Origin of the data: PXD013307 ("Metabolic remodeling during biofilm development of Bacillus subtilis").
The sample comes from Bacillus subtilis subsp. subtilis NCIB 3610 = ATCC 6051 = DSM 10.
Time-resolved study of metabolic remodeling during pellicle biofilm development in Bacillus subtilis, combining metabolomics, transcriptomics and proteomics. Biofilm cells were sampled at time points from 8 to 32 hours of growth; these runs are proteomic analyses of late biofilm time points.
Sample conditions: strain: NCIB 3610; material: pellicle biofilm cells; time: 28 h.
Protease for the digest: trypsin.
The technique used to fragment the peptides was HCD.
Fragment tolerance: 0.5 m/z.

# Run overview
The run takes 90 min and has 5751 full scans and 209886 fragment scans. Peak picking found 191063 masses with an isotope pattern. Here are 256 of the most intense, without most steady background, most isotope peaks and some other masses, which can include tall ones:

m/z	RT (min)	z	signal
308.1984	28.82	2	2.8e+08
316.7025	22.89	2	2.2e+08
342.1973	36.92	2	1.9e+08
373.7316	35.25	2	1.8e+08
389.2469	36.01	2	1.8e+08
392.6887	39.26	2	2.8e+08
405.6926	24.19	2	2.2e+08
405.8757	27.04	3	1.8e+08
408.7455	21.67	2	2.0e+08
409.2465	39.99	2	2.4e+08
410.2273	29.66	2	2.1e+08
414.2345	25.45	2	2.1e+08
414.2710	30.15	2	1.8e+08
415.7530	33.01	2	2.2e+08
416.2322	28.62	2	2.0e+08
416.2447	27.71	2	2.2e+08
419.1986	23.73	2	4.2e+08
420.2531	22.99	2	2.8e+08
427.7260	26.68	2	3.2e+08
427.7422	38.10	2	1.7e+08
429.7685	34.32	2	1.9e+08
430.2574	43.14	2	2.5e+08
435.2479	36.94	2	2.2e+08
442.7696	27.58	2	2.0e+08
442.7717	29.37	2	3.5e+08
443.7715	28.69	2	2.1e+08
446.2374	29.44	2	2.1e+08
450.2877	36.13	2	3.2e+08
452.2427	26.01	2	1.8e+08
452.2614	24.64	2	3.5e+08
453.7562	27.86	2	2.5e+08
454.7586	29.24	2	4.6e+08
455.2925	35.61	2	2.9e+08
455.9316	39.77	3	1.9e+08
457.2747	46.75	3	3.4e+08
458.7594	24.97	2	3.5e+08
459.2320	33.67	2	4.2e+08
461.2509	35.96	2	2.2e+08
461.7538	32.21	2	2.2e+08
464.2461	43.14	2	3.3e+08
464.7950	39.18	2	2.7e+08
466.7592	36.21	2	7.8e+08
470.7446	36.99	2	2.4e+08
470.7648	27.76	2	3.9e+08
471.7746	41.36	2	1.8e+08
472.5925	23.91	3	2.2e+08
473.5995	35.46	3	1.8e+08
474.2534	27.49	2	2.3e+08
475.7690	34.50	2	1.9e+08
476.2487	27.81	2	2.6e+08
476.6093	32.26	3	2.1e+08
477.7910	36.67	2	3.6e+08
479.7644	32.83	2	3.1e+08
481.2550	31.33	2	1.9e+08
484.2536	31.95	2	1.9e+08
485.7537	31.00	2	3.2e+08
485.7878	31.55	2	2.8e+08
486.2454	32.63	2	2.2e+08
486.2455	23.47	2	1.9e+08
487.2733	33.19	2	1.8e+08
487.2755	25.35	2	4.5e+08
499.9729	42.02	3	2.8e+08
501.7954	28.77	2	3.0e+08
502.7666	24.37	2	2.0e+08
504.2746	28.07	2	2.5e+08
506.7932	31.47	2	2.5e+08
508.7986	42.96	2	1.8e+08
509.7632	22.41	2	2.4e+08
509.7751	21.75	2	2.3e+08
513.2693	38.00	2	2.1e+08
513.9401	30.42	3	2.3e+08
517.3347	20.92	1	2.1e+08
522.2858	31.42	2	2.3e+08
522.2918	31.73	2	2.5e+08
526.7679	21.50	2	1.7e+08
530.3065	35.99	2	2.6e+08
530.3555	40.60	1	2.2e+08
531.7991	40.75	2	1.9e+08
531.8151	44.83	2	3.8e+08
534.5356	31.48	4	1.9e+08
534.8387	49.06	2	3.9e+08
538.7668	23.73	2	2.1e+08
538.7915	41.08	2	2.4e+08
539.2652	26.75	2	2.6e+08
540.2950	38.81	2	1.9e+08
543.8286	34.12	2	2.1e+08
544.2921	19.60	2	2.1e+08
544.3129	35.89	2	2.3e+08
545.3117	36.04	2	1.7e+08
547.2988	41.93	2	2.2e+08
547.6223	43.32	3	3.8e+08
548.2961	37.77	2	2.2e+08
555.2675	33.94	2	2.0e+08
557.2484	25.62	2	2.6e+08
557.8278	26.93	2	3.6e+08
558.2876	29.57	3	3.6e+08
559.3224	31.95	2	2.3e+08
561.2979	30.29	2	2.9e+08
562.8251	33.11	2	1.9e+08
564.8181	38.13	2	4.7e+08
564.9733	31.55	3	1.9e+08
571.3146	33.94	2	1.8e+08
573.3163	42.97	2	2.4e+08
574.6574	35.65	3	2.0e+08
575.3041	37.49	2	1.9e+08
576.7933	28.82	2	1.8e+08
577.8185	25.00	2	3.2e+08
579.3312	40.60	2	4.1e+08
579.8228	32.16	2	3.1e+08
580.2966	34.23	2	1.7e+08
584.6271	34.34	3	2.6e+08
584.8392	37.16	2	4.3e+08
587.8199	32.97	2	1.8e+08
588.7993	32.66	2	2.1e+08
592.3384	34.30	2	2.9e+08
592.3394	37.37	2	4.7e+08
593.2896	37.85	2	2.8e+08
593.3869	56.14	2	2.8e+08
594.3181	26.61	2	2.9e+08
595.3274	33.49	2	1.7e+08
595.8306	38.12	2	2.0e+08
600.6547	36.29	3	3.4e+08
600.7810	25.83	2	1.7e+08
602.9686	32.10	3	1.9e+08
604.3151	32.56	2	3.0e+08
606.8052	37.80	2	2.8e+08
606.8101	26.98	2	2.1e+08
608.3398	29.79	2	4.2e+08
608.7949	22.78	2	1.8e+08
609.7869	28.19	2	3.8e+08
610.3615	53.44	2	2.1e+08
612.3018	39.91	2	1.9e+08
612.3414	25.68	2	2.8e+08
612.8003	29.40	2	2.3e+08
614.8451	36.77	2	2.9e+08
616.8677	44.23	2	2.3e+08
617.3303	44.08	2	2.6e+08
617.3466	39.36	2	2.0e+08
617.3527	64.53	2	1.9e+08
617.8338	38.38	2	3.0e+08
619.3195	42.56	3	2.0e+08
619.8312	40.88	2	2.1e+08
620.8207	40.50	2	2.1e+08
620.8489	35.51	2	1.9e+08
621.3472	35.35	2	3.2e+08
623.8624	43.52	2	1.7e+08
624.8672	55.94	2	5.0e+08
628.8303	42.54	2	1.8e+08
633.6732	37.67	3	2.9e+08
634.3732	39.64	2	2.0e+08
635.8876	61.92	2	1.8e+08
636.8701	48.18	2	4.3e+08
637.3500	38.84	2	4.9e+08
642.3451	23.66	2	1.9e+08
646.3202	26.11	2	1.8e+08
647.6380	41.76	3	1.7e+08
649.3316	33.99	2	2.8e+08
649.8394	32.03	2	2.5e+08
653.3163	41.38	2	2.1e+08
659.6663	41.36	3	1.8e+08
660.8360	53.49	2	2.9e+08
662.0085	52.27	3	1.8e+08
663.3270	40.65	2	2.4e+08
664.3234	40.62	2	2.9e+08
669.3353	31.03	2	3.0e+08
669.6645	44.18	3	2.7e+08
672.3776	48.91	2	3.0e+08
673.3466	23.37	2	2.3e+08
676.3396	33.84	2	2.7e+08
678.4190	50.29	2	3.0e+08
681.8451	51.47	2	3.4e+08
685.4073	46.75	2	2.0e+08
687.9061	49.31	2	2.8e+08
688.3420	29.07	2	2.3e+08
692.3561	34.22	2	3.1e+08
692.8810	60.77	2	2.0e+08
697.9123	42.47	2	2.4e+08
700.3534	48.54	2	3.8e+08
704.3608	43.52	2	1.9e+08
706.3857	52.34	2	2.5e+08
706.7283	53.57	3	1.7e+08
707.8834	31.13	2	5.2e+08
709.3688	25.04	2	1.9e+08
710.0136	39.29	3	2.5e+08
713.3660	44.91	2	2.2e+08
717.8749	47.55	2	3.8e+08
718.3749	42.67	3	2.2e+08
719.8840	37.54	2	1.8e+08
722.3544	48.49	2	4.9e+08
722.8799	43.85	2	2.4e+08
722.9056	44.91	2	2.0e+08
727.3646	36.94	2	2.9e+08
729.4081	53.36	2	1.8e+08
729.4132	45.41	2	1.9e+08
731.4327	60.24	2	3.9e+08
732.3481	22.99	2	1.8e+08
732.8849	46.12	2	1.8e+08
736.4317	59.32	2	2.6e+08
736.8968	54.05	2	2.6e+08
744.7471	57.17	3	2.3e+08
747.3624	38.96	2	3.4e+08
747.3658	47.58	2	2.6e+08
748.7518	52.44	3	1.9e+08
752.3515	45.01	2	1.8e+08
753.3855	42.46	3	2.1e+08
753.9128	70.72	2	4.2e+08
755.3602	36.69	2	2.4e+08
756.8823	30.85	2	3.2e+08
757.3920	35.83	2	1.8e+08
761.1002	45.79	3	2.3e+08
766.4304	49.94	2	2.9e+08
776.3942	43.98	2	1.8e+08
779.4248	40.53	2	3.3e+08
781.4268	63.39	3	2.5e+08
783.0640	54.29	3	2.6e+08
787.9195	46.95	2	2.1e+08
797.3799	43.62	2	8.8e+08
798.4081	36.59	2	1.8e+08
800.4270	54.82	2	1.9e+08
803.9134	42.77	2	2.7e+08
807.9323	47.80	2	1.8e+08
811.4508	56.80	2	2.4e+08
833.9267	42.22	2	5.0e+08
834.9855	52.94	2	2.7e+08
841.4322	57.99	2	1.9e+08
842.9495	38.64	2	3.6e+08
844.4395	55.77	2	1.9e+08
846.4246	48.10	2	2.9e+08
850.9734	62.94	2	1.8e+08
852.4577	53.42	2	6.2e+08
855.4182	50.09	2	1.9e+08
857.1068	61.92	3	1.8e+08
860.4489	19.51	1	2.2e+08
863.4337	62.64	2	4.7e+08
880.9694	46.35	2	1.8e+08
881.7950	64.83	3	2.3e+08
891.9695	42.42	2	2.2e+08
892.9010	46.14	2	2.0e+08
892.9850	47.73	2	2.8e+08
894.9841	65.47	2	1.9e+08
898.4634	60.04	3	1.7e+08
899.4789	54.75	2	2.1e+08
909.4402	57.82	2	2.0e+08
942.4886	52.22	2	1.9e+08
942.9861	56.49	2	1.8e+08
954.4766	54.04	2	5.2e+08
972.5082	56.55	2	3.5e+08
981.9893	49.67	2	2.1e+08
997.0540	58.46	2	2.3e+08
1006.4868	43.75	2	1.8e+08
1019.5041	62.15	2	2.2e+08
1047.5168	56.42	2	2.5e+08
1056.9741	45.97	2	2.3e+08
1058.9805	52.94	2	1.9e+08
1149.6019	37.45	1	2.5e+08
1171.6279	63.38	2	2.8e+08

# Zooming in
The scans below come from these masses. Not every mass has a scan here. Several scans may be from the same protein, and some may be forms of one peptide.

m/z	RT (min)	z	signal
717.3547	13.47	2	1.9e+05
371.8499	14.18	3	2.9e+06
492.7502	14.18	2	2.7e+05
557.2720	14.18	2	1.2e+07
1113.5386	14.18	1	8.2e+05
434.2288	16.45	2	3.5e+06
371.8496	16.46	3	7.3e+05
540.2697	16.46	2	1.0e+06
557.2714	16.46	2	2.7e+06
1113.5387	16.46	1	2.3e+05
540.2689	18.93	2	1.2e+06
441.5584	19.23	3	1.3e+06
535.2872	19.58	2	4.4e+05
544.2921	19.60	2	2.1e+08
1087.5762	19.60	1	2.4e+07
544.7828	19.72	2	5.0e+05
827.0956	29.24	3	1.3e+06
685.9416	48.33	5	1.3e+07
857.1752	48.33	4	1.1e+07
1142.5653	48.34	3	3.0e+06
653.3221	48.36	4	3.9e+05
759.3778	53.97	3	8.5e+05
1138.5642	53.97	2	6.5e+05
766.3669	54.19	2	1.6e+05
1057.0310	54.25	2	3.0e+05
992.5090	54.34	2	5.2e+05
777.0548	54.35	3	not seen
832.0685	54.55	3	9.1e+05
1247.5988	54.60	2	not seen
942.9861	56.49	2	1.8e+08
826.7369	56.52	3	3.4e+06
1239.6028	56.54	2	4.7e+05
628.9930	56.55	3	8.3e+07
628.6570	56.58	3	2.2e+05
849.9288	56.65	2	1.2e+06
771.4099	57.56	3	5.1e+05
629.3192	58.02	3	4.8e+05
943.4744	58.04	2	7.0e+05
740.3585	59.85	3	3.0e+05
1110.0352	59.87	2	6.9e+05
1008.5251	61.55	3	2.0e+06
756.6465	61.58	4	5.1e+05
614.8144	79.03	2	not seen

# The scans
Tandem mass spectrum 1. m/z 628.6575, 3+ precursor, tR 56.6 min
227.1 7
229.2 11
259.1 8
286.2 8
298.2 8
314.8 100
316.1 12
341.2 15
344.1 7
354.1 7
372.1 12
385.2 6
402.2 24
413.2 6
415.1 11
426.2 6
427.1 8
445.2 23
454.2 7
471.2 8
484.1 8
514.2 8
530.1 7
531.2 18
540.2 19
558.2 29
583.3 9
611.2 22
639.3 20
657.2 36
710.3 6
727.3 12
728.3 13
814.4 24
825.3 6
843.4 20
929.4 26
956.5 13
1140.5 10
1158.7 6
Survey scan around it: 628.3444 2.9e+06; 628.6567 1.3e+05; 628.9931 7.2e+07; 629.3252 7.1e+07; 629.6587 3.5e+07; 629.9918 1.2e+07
Annotated peaks:
402.2: y3 +NIR
531.2: y4 +E
314.8: y5++ +P
727.3: y6 +V
814.4: y7 +S
316.1: b3 +SVE
445.2: b4 +E
558.2: b5 +L
657.2: b6 +V
728.3: b7 +A
843.4: b8 +D
956.5: b9 +L
385.2: y3-NH3
514.2: y4-NH3
611.2: y5-NH3
298.2: b3-H2O
427.1: b4-H2O
540.2: b5-H2O
639.3: b6-H2O
825.3: b8-H2O
413.2: b8-H2O++
1140.5: b11-NH3
530.1: a5
Proposed peptides:
- SVEELVADLNSVPENIR (90%)

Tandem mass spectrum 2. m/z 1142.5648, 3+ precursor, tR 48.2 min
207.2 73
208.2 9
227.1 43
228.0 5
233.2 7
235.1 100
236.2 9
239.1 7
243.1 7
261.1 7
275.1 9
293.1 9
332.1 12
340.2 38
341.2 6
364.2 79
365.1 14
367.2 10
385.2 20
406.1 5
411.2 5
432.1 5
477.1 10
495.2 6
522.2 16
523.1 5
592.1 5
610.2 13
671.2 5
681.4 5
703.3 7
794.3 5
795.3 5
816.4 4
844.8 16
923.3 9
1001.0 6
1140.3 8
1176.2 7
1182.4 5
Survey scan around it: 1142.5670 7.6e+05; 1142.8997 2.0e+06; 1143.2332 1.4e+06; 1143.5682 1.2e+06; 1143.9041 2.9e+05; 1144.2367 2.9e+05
Annotated peaks:
385.2: y3 +HTK
522.2: y4 +H
844.8: y14++
1001.0: y17++ +ALE
235.1: b2 +AY
364.2: b3 +E
477.1: b4 +L
239.1: b4++
703.3: b6 +PE
816.4: b7 +L
367.2: y3-H2O
207.2: a2
365.1: b3 M+1
523.1: y4 M+1
Proposed peptides:
- AYELPELPYAYDALEPHIDKETMTIHHTK (90%)

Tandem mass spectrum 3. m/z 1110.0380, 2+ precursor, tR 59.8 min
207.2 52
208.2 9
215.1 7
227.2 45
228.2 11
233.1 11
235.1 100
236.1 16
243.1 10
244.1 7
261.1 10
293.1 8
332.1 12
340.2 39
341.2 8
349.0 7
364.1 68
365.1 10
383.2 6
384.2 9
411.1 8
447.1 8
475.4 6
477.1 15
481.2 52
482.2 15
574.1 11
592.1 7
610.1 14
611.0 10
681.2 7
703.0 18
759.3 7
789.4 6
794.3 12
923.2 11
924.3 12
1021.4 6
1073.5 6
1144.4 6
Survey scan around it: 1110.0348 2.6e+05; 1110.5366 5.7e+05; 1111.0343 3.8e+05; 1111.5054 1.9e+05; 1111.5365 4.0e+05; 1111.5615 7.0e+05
Against scan 2, the neutral mass is about 1206.61 Da lighter. Shared peaks include that scan's b2, b3, b4 and b6.
Annotated peaks:
384.2: y3 +HID
481.2: y4 +P
610.1: y5 +E
794.3: y7 +AL
759.3: y13++
235.1: b2 +AY
364.1: b3 +E
477.1: b4 +L
574.1: b5 +P
703.0: b6 +E
592.1: y5-H2O
207.2: a2
365.1: b3 M+1
482.2: y4 M+1
Proposed peptides:
- AYELPELPYAYDALEPHID (99%)

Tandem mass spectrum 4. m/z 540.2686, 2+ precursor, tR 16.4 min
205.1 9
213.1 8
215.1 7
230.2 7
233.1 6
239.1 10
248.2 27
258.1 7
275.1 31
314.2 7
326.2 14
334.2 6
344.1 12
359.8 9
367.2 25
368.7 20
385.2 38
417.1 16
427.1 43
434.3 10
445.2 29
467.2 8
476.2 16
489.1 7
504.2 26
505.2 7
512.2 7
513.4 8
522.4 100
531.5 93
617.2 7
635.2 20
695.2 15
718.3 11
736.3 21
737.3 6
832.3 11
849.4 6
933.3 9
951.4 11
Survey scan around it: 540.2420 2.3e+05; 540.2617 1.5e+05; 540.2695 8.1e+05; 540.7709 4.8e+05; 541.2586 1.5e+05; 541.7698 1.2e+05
Annotated peaks:
248.2: y2 +TK
385.2: y3 +H
522.4: y4 +H
635.2: y5 +I
736.3: y6 +T
368.7: y6++
434.3: y7++ +M
213.1: b2 +ET[-18.0106]
344.1: b3 +M
445.2: b4 +T
695.2: b6 +IH
832.3: b7 +H
933.3: b8 +T
230.2: y2-H2O
367.2: y3-H2O
504.2: y4-H2O
617.2: y5-H2O
718.3: y6-H2O
359.8: y6-H2O++
849.4: y7-H2O
326.2: b3-H2O
427.1: b4-H2O
531.5: parent-H2O++
737.3: y6 M+1
Proposed peptides:
- ET[-18.0106]MTIHHTK (80%)
- E[-18.0106]TMTIHHTK (5%)

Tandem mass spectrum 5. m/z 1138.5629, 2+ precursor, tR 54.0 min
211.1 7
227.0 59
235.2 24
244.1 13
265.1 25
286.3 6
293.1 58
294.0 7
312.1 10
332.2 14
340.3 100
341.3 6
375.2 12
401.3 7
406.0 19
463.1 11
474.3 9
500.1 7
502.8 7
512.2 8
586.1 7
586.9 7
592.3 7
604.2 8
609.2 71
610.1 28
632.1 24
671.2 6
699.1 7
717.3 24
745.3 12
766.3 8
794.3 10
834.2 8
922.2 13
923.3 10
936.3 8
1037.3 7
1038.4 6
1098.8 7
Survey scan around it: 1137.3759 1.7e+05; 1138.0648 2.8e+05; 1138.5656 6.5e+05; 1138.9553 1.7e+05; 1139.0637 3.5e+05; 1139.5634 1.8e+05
Annotated peaks:
375.2: y3 +IDK
512.2: y4 +H
609.2: y5 +P
922.2: y8 +ALE
1037.3: y9 +D
766.3: y13++
293.1: b2 +YE
406.0: b3 +L
632.1: b5 +PE
745.3: b6 +L
244.1: y2-H2O
834.2: y7-NH3
265.1: a2
604.2: a5
717.3: a6
610.1: y5 M+1
Proposed peptides:
- YELPELPYAYDALEPHIDK (99%)

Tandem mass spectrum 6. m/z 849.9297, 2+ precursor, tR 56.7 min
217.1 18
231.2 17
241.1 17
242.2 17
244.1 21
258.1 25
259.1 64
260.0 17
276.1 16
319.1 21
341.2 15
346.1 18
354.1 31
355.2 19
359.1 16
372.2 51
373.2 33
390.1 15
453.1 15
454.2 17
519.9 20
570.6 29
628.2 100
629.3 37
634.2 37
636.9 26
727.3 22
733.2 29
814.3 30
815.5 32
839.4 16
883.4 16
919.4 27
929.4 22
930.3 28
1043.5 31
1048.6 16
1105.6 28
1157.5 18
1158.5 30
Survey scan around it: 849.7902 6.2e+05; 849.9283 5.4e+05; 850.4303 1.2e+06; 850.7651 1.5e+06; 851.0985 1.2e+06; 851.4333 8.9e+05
Annotated peaks:
628.2: y5
727.3: y6 +V
814.3: y7 +S
929.4: y8 +D
1157.5: y10 +DL
259.1: b2 +EE
372.2: b3 +L
241.1: b2-H2O
354.1: b3-H2O
453.1: b4-H2O
454.2: b4-NH3
231.2: a2
629.3: y5 M+1
Proposed peptides:
- EELVADLDSVPENIR (99%)

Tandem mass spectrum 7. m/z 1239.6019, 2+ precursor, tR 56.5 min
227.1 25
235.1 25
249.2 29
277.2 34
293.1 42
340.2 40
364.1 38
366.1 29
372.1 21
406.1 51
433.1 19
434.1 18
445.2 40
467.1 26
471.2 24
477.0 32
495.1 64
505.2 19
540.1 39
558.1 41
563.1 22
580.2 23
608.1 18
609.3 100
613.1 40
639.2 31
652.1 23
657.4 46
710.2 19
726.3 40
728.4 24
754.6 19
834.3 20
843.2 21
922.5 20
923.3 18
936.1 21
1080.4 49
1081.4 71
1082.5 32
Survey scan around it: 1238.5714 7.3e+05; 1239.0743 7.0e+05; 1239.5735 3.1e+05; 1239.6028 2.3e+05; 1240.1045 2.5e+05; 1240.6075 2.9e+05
Against scan 5, the neutral mass is about 202.08 Da heavier. Shared peaks include that scan's y5 and y8. Moved by the same mass: that scan's b2 to 495.1 (b4 here), b3 to 608.1 (b5 here), b5 to 834.3 (b7 here).
Annotated peaks:
609.3: y5
922.5: y8 +ALE
936.1: y16++
366.1: b3 +MAY
495.1: b4 +E
608.1: b5 +L
834.3: b7 +PE
477.0: b4-H2O
467.1: a4
580.2: a5
Proposed peptides:
- MAYELPELPYAYDALEPHIDK (90%)

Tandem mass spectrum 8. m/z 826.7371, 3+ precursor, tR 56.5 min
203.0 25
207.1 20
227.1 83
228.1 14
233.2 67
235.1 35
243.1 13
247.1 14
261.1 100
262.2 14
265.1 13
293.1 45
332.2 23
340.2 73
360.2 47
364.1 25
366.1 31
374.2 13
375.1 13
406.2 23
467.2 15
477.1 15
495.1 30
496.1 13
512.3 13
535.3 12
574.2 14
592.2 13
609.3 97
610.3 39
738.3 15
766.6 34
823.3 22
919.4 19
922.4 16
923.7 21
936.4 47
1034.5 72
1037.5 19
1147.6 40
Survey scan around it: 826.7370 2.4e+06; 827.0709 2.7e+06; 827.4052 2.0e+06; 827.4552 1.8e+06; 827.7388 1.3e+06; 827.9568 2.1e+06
Same neutral mass as scan 7, at another charge and at about the same time. Recurring here: that scan's b3, b4, y5, y8 and y16++.
Annotated peaks:
375.1: y3 +IDK
512.3: y4 +H
609.3: y5 +P
738.3: y6 +E
922.4: y8 +AL
1037.5: y9 +D
766.6: y13++
823.3: y14++ +L
936.4: y16++ +PE
203.0: b2 +MA
366.1: b3 +Y
495.1: b4 +E
477.1: b4-H2O
467.2: a4
919.4: a8
496.1: b4 M+1
610.3: y5 M+1
Proposed peptides:
- MAYELPELPYAYDALEPHIDK (99%)

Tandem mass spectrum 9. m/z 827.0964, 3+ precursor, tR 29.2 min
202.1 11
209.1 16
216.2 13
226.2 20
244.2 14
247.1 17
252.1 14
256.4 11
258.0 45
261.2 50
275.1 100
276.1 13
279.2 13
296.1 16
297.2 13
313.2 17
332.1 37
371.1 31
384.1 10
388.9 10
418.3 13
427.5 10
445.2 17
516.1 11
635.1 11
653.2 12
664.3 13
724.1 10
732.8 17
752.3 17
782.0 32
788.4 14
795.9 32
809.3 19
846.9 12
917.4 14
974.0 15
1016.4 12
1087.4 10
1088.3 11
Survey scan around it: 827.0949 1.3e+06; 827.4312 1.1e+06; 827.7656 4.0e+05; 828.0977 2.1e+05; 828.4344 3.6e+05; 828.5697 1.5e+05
Annotated peaks:
261.2: y2 +NK
332.1: y3 +A
445.2: y4 +L
516.1: y5 +A
788.4: y8 +GNT
917.4: y9 +E
1016.4: y10 +V
1087.4: y11 +A
664.3: y18+++
275.1: b2 +HH
653.2: b5 +NTY
752.3: b6 +V
732.8: b12++
782.0: b13++ +V
846.9: b14++ +E
371.1: b3-H2O
247.1: a2
Proposed peptides:
- HHNTYVTNLNK[+70.0419]AVEGNTALANK (75%)

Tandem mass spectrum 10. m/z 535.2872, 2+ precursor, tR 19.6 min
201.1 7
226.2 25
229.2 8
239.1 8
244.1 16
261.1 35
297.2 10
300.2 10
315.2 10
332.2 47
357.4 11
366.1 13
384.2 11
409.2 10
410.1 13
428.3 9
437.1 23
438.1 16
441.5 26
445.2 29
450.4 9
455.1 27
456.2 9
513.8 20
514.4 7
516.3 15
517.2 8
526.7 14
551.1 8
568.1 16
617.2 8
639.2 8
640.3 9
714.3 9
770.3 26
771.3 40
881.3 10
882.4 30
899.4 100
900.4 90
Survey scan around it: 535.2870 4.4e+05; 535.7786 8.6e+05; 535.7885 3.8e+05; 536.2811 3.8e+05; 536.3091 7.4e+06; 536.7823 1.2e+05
Annotated peaks: no assignments
Proposed peptides: not identified

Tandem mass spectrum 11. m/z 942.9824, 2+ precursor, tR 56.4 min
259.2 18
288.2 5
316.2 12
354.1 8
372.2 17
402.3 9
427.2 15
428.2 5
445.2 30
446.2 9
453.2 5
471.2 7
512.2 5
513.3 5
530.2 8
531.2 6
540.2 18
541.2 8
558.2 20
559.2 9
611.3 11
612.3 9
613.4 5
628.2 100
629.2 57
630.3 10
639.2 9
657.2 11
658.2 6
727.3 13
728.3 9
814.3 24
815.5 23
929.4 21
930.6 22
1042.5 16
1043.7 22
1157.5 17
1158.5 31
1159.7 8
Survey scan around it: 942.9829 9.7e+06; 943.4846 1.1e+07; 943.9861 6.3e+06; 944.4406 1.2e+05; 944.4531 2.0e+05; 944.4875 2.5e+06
Relative to scan 6, this peptide measures about 186.11 Da heavier. Shared peaks include that scan's y5, y6, y7, y8 and y10. Shifted by that mass: that scan's b2 to 445.2 (b4 here), b3 to 558.2 (b5 here).
Annotated peaks:
288.2: y2 +IR
402.3: y3 +N
531.2: y4 +E
628.2: y5 +P
727.3: y6 +V
814.3: y7 +S
929.4: y8 +D
1042.5: y9 +L
1157.5: y10 +D
316.2: b3 +SVE
445.2: b4 +E
558.2: b5 +L
657.2: b6 +V
728.3: b7 +A
1158.5: b11
611.3: y5-NH3
427.2: b4-H2O
540.2: b5-H2O
639.2: b6-H2O
530.2: a5
428.2: b4-H2O M+1
446.2: b4 M+1
541.2: b5-H2O M+1
559.2: b5 M+1
658.2: b6 M+1
1159.7: b11 M+1
Proposed peptides:
- SVEELVADLDSVPENIR (99%)

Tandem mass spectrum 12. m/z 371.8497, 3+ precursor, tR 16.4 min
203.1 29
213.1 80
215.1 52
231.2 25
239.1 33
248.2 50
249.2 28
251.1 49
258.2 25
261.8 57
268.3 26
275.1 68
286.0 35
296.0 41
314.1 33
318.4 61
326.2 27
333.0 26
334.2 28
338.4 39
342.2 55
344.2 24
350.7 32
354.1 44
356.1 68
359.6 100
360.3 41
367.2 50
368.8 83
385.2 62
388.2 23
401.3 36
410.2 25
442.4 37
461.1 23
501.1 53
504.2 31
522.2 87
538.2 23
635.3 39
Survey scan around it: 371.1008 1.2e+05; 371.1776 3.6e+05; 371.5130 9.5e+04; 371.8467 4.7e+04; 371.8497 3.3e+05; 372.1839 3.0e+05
Annotated peaks:
248.2: y2 +TK
385.2: y3 +H
522.2: y4 +H
261.8: y4++
635.3: y5 +I
318.4: y5++
368.8: y6++ +T
442.4: y7++ +M[+15.9949]
461.1: b4-H2O
203.1: a2
231.2: b2 or b4-H2O++
Proposed peptides:
- ETM[+15.9949]TIHHTK (99%)

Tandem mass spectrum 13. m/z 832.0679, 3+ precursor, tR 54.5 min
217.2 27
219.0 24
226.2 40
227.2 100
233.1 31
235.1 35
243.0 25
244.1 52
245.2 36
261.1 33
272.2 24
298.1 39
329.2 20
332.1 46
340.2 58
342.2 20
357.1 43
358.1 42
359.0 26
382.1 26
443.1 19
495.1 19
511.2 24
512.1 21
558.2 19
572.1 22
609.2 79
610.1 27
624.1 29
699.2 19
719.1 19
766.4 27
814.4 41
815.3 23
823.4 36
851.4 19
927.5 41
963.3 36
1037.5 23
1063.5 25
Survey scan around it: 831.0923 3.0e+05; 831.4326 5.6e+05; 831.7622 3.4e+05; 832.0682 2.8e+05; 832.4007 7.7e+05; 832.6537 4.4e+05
Against scan 8, this peptide measures about 15.99 Da heavier. Recurring here: scan 8's y5, y9, y13++ and y14++. Shifted by that mass: that scan's b2 to 219.0, b3 to 382.1.
Annotated peaks:
609.2: y5
851.4: y7 +LE
1037.5: y9 +DA
766.4: y13++
823.4: y14++ +L
219.0: b2 +M[+15.9949]A
382.1: b3 +Y
624.1: b5 +EL
963.3: b8 +PEL
495.1: y4-NH3
511.2: b4 or y13+++
610.1: y5 M+1
Proposed peptides:
- M[+15.9949]AYELPELPYAYDALEPHIDK (99%)

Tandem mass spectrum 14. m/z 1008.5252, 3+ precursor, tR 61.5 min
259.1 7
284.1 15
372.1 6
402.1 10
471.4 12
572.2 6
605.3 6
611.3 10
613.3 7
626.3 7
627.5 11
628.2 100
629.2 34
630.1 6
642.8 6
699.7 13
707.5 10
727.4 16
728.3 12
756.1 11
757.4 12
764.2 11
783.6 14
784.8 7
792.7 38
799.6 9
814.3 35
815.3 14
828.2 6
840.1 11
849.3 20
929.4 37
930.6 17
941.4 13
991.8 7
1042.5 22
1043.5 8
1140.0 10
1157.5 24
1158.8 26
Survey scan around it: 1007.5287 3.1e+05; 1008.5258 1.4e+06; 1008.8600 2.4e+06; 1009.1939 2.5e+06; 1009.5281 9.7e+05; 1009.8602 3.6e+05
Compared with scan 11, the neutral mass is about 1138.60 Da heavier. Shared peaks include that scan's y3, y5, y6, y7, y8, y9 and y10.
Annotated peaks:
402.1: y3 +NIR
628.2: y5 +PE
727.4: y6 +V
814.3: y7 +S
929.4: y8 +D
1042.5: y9 +L
1157.5: y10 +D
572.2: b6
941.4: b10
792.7: b15++
849.3: b16++ +L
991.8: b19++ +VAD
611.3: y5-NH3
626.3: b7-NH3
783.6: b15-H2O++
840.1: b16-H2O++
1140.0: b22-H2O++
471.4: b10++ or b5
629.2: y5 M+1
815.3: y7 M+1
1043.5: y9 M+1
Proposed peptides:
- AVEGNTALANK[+70.0419]SVEELVADLDSVPENIR (85%)

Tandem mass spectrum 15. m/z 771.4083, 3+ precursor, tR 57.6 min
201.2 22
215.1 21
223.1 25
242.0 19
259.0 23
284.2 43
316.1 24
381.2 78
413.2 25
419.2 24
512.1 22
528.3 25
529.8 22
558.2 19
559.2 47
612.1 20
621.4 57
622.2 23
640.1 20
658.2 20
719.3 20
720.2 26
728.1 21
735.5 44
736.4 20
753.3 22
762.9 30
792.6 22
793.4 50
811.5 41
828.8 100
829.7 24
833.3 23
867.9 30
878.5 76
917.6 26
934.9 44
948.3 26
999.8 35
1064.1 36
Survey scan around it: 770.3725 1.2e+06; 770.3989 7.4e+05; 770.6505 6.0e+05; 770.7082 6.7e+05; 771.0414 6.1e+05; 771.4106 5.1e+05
Annotated peaks:
528.3: y9++
621.4: y11++ +SV
735.5: y13++ +LD
793.4: y14++ +D
828.8: y15++ +A
934.9: y17++ +LV
316.1: b3 +SVE
558.2: b5 +EL
Proposed peptides:
- SVEELVADLDSVPENIRTAVR (90%)

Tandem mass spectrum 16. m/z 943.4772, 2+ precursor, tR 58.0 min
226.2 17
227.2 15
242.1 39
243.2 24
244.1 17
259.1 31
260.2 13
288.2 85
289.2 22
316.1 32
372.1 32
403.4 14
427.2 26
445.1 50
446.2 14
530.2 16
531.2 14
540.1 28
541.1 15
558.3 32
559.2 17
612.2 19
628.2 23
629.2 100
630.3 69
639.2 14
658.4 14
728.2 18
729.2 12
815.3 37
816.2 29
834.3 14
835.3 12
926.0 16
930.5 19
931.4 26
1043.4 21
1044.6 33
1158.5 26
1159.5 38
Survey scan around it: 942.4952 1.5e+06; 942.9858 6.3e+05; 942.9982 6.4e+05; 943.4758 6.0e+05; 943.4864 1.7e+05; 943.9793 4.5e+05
Against scan 11, this peptide measures about 0.99 Da heavier. Shared peaks include scan 11's b3, b4, b5 and y2.
Annotated peaks:
288.2: y2 +IR
403.4: y3 +N[+0.9840]
629.2: y5 +PE
815.3: y7 +SV
930.5: y8 +D
1043.4: y9 +L
316.1: b3 +SVE
445.1: b4 +E
558.3: b5 +L
612.2: y5-NH3
427.2: b4-H2O
540.1: b5-H2O
639.2: b6-H2O
530.2: a5
728.2: y6 or b7
1158.5: y10 or b11
446.2: b4 M+1
Proposed peptides:
- SVEELVADLDSVPEN[+0.9840]IR (98%)

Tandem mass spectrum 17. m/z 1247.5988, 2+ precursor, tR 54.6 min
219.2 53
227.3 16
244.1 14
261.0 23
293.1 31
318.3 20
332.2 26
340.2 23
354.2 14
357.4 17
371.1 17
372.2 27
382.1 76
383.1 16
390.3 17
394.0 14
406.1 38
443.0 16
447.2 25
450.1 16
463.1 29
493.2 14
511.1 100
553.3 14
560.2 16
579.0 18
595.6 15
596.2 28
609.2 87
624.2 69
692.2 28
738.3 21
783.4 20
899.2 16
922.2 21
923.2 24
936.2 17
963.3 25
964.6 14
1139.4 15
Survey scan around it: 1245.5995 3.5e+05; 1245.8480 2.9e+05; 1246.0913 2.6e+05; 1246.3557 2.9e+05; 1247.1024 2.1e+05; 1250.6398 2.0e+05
Same neutral mass as scan 13, at another charge and at about the same time. Shared peaks include that scan's b2, b3, b5, b8 and y5.
Annotated peaks:
609.2: y5
738.3: y6 +E
922.2: y8 +AL
936.2: y16++
219.2: b2 +M[+15.9949]A
382.1: b3 +Y
511.1: b4 +E
624.2: b5 +L
963.3: b8 +PEL
244.1: y2-H2O
493.2: b4-H2O
354.2: a3
596.2: a5
383.1: b3 M+1
Proposed peptides:
- M[+15.9949]AYELPELPYAYDALEPHIDK (90%)

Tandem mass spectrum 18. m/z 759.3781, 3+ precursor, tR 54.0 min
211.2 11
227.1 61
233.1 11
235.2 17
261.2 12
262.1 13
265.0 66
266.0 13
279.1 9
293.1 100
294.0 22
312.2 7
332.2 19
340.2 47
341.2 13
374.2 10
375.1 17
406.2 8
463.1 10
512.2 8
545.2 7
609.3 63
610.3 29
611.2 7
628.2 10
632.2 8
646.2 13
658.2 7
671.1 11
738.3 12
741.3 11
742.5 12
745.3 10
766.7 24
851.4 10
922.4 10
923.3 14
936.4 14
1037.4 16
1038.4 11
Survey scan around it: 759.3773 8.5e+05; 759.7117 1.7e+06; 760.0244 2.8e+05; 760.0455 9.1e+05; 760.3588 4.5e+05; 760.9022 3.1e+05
Same neutral mass as scan 5, in a different charge state and at about the same time. The peaks in common include that scan's b5, b6, y3, y4, y5, y8, y9 and y13++.
Annotated peaks:
262.1: y2 +DK
375.1: y3 +I
512.2: y4 +H
609.3: y5 +P
738.3: y6 +E
851.4: y7 +L
922.4: y8 +A
1037.4: y9 +D
766.7: y13++
936.4: y16++ +PEL
293.1: b2 +YE
406.2: b3 +L
632.2: b5 +PE
745.3: b6 +L
265.0: a2
610.3: y5 M+1
1038.4: y9 M+1
Proposed peptides:
- YELPELPYAYDALEPHIDK (99%)

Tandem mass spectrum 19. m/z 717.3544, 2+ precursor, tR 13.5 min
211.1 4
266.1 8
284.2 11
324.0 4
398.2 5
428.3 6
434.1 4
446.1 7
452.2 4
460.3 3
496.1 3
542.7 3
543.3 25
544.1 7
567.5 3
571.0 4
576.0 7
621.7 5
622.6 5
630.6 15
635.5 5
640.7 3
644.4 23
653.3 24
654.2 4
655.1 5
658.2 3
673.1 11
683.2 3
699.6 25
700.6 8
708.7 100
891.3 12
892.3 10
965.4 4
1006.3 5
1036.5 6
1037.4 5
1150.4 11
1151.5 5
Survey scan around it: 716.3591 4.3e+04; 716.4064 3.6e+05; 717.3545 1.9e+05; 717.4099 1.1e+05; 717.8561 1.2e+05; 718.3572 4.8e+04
Annotated peaks:
284.2: y2 +HK
398.2: y3 +N
891.3: y9
446.1: y9++
1006.3: y10 +N[+0.9840]
428.3: b4
543.3: b5 +N[+0.9840]
965.4: b10
1036.5: b11 +A
1150.4: b12 +N
644.4: b13++ +H
266.1: y2-H2O
452.2: y4-NH3
708.7: parent-H2O++
544.1: b5 M+1
1037.4: b11 M+1
1151.5: b12 M+1
Proposed peptides:
- TAVRN[+0.9840]NGGGHANHK (65%)
- TAVRNN[+0.9840]GGGHANHK (15%)

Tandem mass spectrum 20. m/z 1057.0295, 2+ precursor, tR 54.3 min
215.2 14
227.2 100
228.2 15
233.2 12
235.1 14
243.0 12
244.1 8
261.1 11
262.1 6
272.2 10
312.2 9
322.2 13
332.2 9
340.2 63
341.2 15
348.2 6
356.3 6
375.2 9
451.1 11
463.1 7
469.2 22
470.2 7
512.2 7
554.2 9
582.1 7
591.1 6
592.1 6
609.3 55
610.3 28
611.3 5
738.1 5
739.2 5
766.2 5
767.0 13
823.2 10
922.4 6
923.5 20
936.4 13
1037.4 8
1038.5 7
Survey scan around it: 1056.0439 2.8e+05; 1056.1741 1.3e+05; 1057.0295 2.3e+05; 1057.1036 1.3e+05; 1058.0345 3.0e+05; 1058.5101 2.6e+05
Relative to scan 5, the neutral mass is about 163.07 Da lighter. The peaks in common include scan 5's y3, y4, y5, y8 and y9. Moved by the same mass: scan 5's b3 to 243.0 (b2 here), b5 to 469.2 (b4 here), b6 to 582.1 (b5 here).
Annotated peaks:
262.1: y2 +DK
375.2: y3 +I
512.2: y4 +H
609.3: y5 +P
922.4: y8 +ALE
1037.4: y9 +D
243.0: b2 +EL
340.2: b3 +P
469.2: b4 +E
582.1: b5 +L
322.2: b3-H2O
451.1: b4-H2O
215.2: a2
312.2: a3
554.2: a5
470.2: b4 M+1
610.3: y5 M+1
Proposed peptides:
- ELPELPYAYDALEPHIDK (99%)

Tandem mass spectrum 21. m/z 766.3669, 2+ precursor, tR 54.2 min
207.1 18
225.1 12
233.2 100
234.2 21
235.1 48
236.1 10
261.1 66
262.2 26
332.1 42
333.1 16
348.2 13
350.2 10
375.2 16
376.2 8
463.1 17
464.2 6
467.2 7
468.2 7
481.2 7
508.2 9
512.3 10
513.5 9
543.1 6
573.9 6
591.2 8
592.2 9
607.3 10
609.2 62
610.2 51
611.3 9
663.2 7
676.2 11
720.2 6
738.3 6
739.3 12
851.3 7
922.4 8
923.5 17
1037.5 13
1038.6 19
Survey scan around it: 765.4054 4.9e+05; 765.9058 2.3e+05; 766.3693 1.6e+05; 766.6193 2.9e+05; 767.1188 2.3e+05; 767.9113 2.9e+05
Against scan 20, the neutral mass is about 581.33 Da lighter. Recurring here: scan 20's y2, y3, y4, y5, y8 and y9.
Annotated peaks:
262.2: y2 +DK
375.2: y3 +I
512.3: y4 +H
609.2: y5 +P
738.3: y6 +E
851.3: y7 +L
922.4: y8 +A
1037.5: y9 +D
261.1: b2 +PY
332.1: b3 +A
923.5: b8
663.2: b6-H2O
233.2: a2
467.2: a4
592.2: b5-H2O or y5-NH3
Proposed peptides:
- PYAYDALEPHIDK (90%)

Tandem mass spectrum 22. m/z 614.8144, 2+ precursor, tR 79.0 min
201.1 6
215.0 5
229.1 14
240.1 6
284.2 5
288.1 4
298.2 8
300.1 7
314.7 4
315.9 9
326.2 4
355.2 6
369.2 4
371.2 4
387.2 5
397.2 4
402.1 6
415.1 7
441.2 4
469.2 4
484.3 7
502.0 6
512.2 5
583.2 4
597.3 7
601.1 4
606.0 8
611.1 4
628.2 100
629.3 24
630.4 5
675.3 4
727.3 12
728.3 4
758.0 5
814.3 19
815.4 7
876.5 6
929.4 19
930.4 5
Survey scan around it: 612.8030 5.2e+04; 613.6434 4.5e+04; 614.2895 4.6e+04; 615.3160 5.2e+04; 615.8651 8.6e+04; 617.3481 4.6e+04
Relative to scan 6, this peptide measures about 470.23 Da lighter. The peaks in common include scan 6's y5, y6, y7 and y8.
Annotated peaks:
288.1: y2 +IR
402.1: y3 +N
628.2: y5 +PE
314.7: y5++
727.3: y6 +V
814.3: y7 +S
929.4: y8 +D
300.1: b3 +ADL
415.1: b4 +D
502.0: b5 +S
601.1: b6 +V
611.1: y5-NH3
397.2: b4-H2O
583.2: b6-H2O
387.2: a4
629.3: y5 M+1
728.3: y6 M+1
815.4: y7 M+1
930.4: y8 M+1
Proposed peptides:
- ADLDSVPENIR (99%)

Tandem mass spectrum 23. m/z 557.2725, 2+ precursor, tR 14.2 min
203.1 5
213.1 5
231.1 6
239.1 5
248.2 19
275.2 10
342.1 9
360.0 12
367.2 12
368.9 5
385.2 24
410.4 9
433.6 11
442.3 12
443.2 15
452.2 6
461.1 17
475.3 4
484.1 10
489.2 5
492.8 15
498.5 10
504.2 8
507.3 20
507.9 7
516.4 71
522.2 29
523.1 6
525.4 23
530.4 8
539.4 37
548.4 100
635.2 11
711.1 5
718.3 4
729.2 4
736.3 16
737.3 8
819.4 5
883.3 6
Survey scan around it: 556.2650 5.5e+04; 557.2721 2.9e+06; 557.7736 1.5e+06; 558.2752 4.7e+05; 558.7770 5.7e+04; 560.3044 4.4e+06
Same neutral mass as scan 12, at another charge, but 2 min earlier. Shared peaks include that scan's y2, y3, y4, y5, y6++ and y7++.
Annotated peaks:
248.2: y2 +TK
385.2: y3 +H
522.2: y4 +H
635.2: y5 +I
736.3: y6 +T
368.9: y6++
883.3: y7 +M[+15.9949]
442.3: y7++
492.8: y8++ +T
729.2: b6
367.2: y3-H2O
504.2: y4-H2O
718.3: y6-H2O
213.1: b2-H2O
360.0: b3-H2O
461.1: b4-H2O
711.1: b6-H2O
203.1: a2
548.4: parent-H2O++
523.1: y4 M+1
737.3: y6 M+1
Proposed peptides:
- ETM[+15.9949]TIHHTK (99%)

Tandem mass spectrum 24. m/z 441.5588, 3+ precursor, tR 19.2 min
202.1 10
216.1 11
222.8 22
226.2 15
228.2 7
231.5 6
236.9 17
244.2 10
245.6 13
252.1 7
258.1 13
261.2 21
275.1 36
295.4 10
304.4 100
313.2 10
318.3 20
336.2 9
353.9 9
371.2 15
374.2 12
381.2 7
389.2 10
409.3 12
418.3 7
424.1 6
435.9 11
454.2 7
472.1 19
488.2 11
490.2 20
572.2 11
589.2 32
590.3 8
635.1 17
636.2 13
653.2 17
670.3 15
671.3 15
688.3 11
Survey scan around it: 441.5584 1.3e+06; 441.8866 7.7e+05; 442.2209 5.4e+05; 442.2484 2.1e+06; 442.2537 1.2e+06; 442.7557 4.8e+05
Annotated peaks: no assignments
Proposed peptides: no peptide assigned

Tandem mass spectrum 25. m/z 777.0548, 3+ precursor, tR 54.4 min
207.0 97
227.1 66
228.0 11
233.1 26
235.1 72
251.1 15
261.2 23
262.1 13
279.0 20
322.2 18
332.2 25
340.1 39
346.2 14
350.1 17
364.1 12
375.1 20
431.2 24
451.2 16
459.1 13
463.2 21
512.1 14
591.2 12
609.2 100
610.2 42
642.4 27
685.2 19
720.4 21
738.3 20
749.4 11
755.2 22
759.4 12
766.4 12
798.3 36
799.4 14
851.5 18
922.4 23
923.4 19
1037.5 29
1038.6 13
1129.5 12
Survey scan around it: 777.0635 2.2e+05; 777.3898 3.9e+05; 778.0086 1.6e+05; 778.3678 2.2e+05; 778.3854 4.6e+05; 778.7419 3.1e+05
Relative to scan 18, this peptide measures about 53.03 Da heavier. Recurring here: scan 18's y3, y4, y5, y6, y7, y8, y9 and y13++. Shifted by that mass: scan 18's b2 to 346.2 (b3 here), b3 to 459.1 (b4 here), b5 to 685.2 (b6 here), b6 to 798.3 (b7 here).
Annotated peaks:
375.1: y3 +IDK
512.1: y4 +H
609.2: y5 +P
738.3: y6 +E
851.5: y7 +L
922.4: y8 +A
1037.5: y9 +D
766.4: y13++
235.1: b2 +AY
346.2: b3 +E[-18.0106]
459.1: b4 +L
685.2: b6 +PE
798.3: b7 +L
720.4: y6-H2O
207.0: a2
431.2: a4
1129.5: b10 or y19++
610.2: y5 M+1
799.4: b7 M+1
1038.6: y9 M+1
Proposed peptides:
- AYE[-18.0106]LPELPYAYDALEPHIDK (60%)
- AYELPE[-18.0106]LPYAYDALEPHIDK (25%)

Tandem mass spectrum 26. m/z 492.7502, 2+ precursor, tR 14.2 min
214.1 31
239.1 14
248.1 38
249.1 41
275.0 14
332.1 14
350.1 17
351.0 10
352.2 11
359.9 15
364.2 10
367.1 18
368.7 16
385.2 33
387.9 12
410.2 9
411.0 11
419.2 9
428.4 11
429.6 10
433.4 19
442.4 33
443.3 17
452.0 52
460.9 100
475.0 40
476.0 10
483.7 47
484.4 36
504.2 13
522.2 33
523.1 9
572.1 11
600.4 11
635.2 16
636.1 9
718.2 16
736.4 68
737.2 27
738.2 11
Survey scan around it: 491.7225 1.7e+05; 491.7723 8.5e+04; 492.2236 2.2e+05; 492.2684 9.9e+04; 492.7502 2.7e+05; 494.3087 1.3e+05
Compared with scan 12, this peptide measures about 129.04 Da lighter. Recurring here: that scan's y2, y3, y4, y6++ and y7++.
Annotated peaks:
248.1: y2 +TK
385.2: y3 +H
522.2: y4 +H
736.4: y6 +TI
368.7: y6++
442.4: y7++ +M[+15.9949]
249.1: b2 +TM[+15.9949]
350.1: b3 +T
600.4: b5 +IH
367.1: y3-H2O
332.1: b3-H2O
483.7: parent-H2O++
523.1: y4 M+1
Proposed peptides:
- TM[+15.9949]TIHHTK (99%)

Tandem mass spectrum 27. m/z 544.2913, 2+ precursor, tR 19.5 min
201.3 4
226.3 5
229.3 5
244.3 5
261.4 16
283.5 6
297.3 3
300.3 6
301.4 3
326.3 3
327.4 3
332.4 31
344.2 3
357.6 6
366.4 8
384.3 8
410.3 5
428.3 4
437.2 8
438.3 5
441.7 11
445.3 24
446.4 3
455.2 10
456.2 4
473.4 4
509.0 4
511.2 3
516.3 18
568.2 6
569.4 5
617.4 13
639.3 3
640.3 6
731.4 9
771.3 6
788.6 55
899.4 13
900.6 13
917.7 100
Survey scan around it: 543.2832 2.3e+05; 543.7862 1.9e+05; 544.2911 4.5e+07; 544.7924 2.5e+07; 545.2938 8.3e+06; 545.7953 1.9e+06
Annotated peaks:
261.4: y2 +NK
332.4: y3 +A
445.3: y4 +L
516.3: y5 +A
617.4: y6 +T
731.4: y7 +N
366.4: y7++
788.6: y8 +G
917.7: y9 +E
509.0: y10++ +V
300.3: b3 +AVE
244.3: y2-NH3
900.6: y9-NH3
446.4: y4 M+1
Proposed peptides:
- AVEGNTALANK (99%)

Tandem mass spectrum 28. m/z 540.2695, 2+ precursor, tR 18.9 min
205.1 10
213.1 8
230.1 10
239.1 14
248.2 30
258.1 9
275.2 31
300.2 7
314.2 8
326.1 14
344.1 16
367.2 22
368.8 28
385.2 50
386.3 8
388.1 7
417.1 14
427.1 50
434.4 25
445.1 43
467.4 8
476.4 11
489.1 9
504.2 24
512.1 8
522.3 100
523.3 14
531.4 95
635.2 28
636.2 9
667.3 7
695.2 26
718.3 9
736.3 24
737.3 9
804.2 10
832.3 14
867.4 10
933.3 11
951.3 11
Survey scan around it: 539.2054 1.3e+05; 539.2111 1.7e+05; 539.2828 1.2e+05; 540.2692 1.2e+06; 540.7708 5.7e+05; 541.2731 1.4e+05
Compared with scan 12, the neutral mass is about 34.00 Da lighter. The peaks in common include scan 12's y2, y3, y4, y5 and y6++.
Annotated peaks:
248.2: y2 +TK
385.2: y3 +H
522.3: y4 +H
635.2: y5 +I
736.3: y6 +T
368.8: y6++
867.4: y7 +M
434.4: y7++
213.1: b2 +ET[-18.0106]
344.1: b3 +M
445.1: b4 +T
695.2: b6 +IH
832.3: b7 +H
933.3: b8 +T
230.1: y2-H2O
367.2: y3-H2O
504.2: y4-H2O
718.3: y6-H2O
427.1: b4-H2O
667.3: a6
804.2: a7
417.1: a4 or b7++
531.4: parent-H2O++
386.3: y3 M+1
523.3: y4 M+1
636.2: y5 M+1
737.3: y6 M+1
Proposed peptides:
- ET[-18.0106]MTIHHTK (65%)
- E[-18.0106]TMTIHHTK (25%)

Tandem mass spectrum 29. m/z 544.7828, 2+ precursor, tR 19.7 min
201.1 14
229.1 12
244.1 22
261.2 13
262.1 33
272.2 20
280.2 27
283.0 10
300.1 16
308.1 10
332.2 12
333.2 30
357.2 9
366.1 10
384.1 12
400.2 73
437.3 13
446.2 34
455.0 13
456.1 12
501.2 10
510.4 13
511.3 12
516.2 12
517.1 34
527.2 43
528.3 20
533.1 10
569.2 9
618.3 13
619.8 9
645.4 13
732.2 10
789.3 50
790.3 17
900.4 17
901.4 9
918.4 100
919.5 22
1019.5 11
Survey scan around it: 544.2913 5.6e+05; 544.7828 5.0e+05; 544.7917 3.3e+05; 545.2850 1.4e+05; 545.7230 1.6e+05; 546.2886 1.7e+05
Annotated peaks:
262.1: y2 +N[+0.9840]K
333.2: y3 +A
446.2: y4 +L
517.1: y5 +A
618.3: y6 +T
732.2: y7 +N
789.3: y8 +G
918.4: y9 +E
300.1: b3 +AVE
357.2: b4 +G
244.1: y2-H2O
900.4: y9-H2O
272.2: a3
790.3: y8 M+1
919.5: y9 M+1
Proposed peptides:
- AVEGNTALAN[+0.9840]K (90%)

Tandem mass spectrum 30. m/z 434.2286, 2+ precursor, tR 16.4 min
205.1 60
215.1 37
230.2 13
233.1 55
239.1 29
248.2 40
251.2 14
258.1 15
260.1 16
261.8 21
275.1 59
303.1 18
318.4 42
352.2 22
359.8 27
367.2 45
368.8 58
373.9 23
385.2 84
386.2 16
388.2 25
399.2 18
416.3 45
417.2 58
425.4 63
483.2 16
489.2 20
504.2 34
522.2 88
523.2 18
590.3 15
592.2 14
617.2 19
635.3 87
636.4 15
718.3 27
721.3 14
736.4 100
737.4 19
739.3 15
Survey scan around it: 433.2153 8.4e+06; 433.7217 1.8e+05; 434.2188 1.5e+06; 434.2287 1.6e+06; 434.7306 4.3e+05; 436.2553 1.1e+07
Compared with scan 26, the neutral mass is about 117.04 Da lighter. Shared peaks include that scan's y2, y3, y4, y6 and y6++. Shifted by that mass: scan 26's b3 to 233.1 (b2 here), b5 to 483.2 (b4 here).
Annotated peaks:
248.2: y2 +TK
385.2: y3 +H
522.2: y4 +H
261.8: y4++
635.3: y5 +I
736.4: y6 +T
368.8: y6++
233.1: b2 +MT
483.2: b4 +IH
721.3: b6 +HT
230.2: y2-H2O
215.1: b2-H2O
205.1: a2
318.4: y5++ or a3
425.4: parent-H2O++
386.2: y3 M+1
523.2: y4 M+1
636.4: y5 M+1
737.4: y6 M+1
Proposed peptides:
- MTIHHTK (99%)

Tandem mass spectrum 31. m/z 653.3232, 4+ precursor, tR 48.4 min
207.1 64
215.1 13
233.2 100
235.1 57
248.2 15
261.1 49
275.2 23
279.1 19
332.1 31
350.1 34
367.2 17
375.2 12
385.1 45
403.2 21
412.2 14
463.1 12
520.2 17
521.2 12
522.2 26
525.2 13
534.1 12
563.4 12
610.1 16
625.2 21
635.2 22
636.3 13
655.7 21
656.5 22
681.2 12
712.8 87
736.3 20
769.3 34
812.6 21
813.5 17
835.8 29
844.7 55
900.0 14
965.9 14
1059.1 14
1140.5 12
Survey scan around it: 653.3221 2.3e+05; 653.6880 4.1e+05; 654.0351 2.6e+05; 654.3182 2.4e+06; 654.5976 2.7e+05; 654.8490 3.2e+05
Against scan 2, this peptide measures about 815.41 Da lighter. The two peak together, so the shorter may have broken off the longer in the ion source. The peaks in common include that scan's y3, y4 and y14++.
Annotated peaks:
248.2: y2 +TK
385.1: y3 +H
522.2: y4 +H
635.2: y5 +I
736.3: y6 +T
844.7: y14++
563.4: y14+++
965.9: y16++ +LE
1140.5: y19++ +YDA
261.1: b2 +PY
332.1: b3 +A
610.1: b5 +YD
681.2: b6 +A
367.2: y3-H2O
900.0: y15-H2O++
835.8: y14-NH3++ or y14-H2O++
Proposed peptides:
- PYAYDALEPHIDKETMTIHHTK (99%)

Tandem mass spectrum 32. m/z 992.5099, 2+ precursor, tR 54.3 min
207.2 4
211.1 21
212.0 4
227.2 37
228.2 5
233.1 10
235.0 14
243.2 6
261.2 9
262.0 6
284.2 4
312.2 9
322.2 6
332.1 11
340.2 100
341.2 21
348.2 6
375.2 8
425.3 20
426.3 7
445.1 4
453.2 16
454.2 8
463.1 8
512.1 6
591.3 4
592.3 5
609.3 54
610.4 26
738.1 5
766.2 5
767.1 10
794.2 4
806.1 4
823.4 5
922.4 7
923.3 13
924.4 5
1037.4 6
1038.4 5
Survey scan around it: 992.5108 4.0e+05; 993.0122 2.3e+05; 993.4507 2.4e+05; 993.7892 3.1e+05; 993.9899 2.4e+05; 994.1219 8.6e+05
Relative to scan 20, this peptide measures about 129.04 Da lighter. Shared peaks include scan 20's y2, y3, y4, y5, y8 and y9. Moved by the same mass: that scan's b3 to 211.1 (b2 here), b4 to 340.2 (b3 here), b5 to 453.2 (b4 here).
Annotated peaks:
262.0: y2 +DK
375.2: y3 +I
512.1: y4 +H
609.3: y5 +P
922.4: y8 +ALE
1037.4: y9 +D
211.1: b2 +LP
340.2: b3 +E
453.2: b4 +L
591.3: y5-H2O
322.2: b3-H2O
312.2: a3
425.3: a4
610.4: y5 M+1
1038.4: y9 M+1
Proposed peptides:
- LPELPYAYDALEPHIDK (99%)

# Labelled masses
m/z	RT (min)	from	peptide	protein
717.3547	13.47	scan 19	TAVRN[+0.9840]NGGGHANHK (uncertain)	sodA, if the peptide is right
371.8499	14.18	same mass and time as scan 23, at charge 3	ETM[+15.9949]TIHHTK	sodA
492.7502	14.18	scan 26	TM[+15.9949]TIHHTK	sodA
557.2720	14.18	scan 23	ETM[+15.9949]TIHHTK	sodA
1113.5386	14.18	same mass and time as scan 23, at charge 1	ETM[+15.9949]TIHHTK	sodA
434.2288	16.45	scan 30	MTIHHTK	sodA
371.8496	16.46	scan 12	ETM[+15.9949]TIHHTK	sodA
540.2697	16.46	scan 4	ET[-18.0106]MTIHHTK (site uncertain)	sodA
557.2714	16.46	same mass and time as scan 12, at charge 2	ETM[+15.9949]TIHHTK	sodA
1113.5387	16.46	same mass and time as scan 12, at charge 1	ETM[+15.9949]TIHHTK	sodA
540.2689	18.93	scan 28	ET[-18.0106]MTIHHTK (site uncertain)	sodA
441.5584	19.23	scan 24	unknown	-
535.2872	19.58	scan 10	unknown	-
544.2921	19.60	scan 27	AVEGNTALANK	sodA
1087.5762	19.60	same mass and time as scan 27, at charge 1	AVEGNTALANK	sodA
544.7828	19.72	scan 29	AVEGNTALAN[+0.9840]K	sodA
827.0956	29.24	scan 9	HHNTYVTNLNK[+70.0419]AVEGNTALANK (uncertain)	sodA, if the peptide is right
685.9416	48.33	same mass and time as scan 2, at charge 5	AYELPELPYAYDALEPHIDKETMTIHHTK	sodA
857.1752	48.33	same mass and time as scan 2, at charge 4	AYELPELPYAYDALEPHIDKETMTIHHTK	sodA
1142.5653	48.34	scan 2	AYELPELPYAYDALEPHIDKETMTIHHTK	sodA
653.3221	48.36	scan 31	PYAYDALEPHIDKETMTIHHTK	sodA
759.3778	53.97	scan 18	YELPELPYAYDALEPHIDK	sodA
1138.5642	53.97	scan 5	YELPELPYAYDALEPHIDK	sodA
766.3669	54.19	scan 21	PYAYDALEPHIDK	sodA
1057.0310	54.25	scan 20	ELPELPYAYDALEPHIDK	sodA
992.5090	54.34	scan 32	LPELPYAYDALEPHIDK	sodA
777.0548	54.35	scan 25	AYE[-18.0106]LPELPYAYDALEPHIDK (site uncertain)	sodA
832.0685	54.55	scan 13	M[+15.9949]AYELPELPYAYDALEPHIDK	sodA
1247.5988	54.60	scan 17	M[+15.9949]AYELPELPYAYDALEPHIDK	sodA
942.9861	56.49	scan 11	SVEELVADLDSVPENIR	sodA
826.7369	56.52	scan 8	MAYELPELPYAYDALEPHIDK	sodA
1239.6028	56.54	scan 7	MAYELPELPYAYDALEPHIDK	sodA
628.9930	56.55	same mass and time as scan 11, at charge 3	SVEELVADLDSVPENIR	sodA
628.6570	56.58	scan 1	SVEELVADLNSVPENIR	a variant or close relative of sodA
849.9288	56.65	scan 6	EELVADLDSVPENIR	sodA
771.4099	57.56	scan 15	SVEELVADLDSVPENIRTAVR	sodA
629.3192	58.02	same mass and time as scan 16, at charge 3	SVEELVADLDSVPEN[+0.9840]IR	sodA
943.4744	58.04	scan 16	SVEELVADLDSVPEN[+0.9840]IR	sodA
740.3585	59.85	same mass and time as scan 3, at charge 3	AYELPELPYAYDALEPHID	sodA
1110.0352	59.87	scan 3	AYELPELPYAYDALEPHID	sodA
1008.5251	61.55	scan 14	AVEGNTALANK[+70.0419]SVEELVADLDSVPENIR	sodA
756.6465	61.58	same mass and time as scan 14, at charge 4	AVEGNTALANK[+70.0419]SVEELVADLDSVPENIR	sodA
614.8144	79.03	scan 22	ADLDSVPENIR	sodA

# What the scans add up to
- Scans 1, 2, 3, 4, 5, 6, 7, 8, 11, 12, 13, 14, 15, 16, 17, 18, 20, 21, 22, 23, 25, 26, 27, 28, 29, 30, 31 and 32: 19 peptides of Superoxide dismutase [Mn] (sodA, P54375) or of its close relatives. Scans 9 and 19 may belong here too.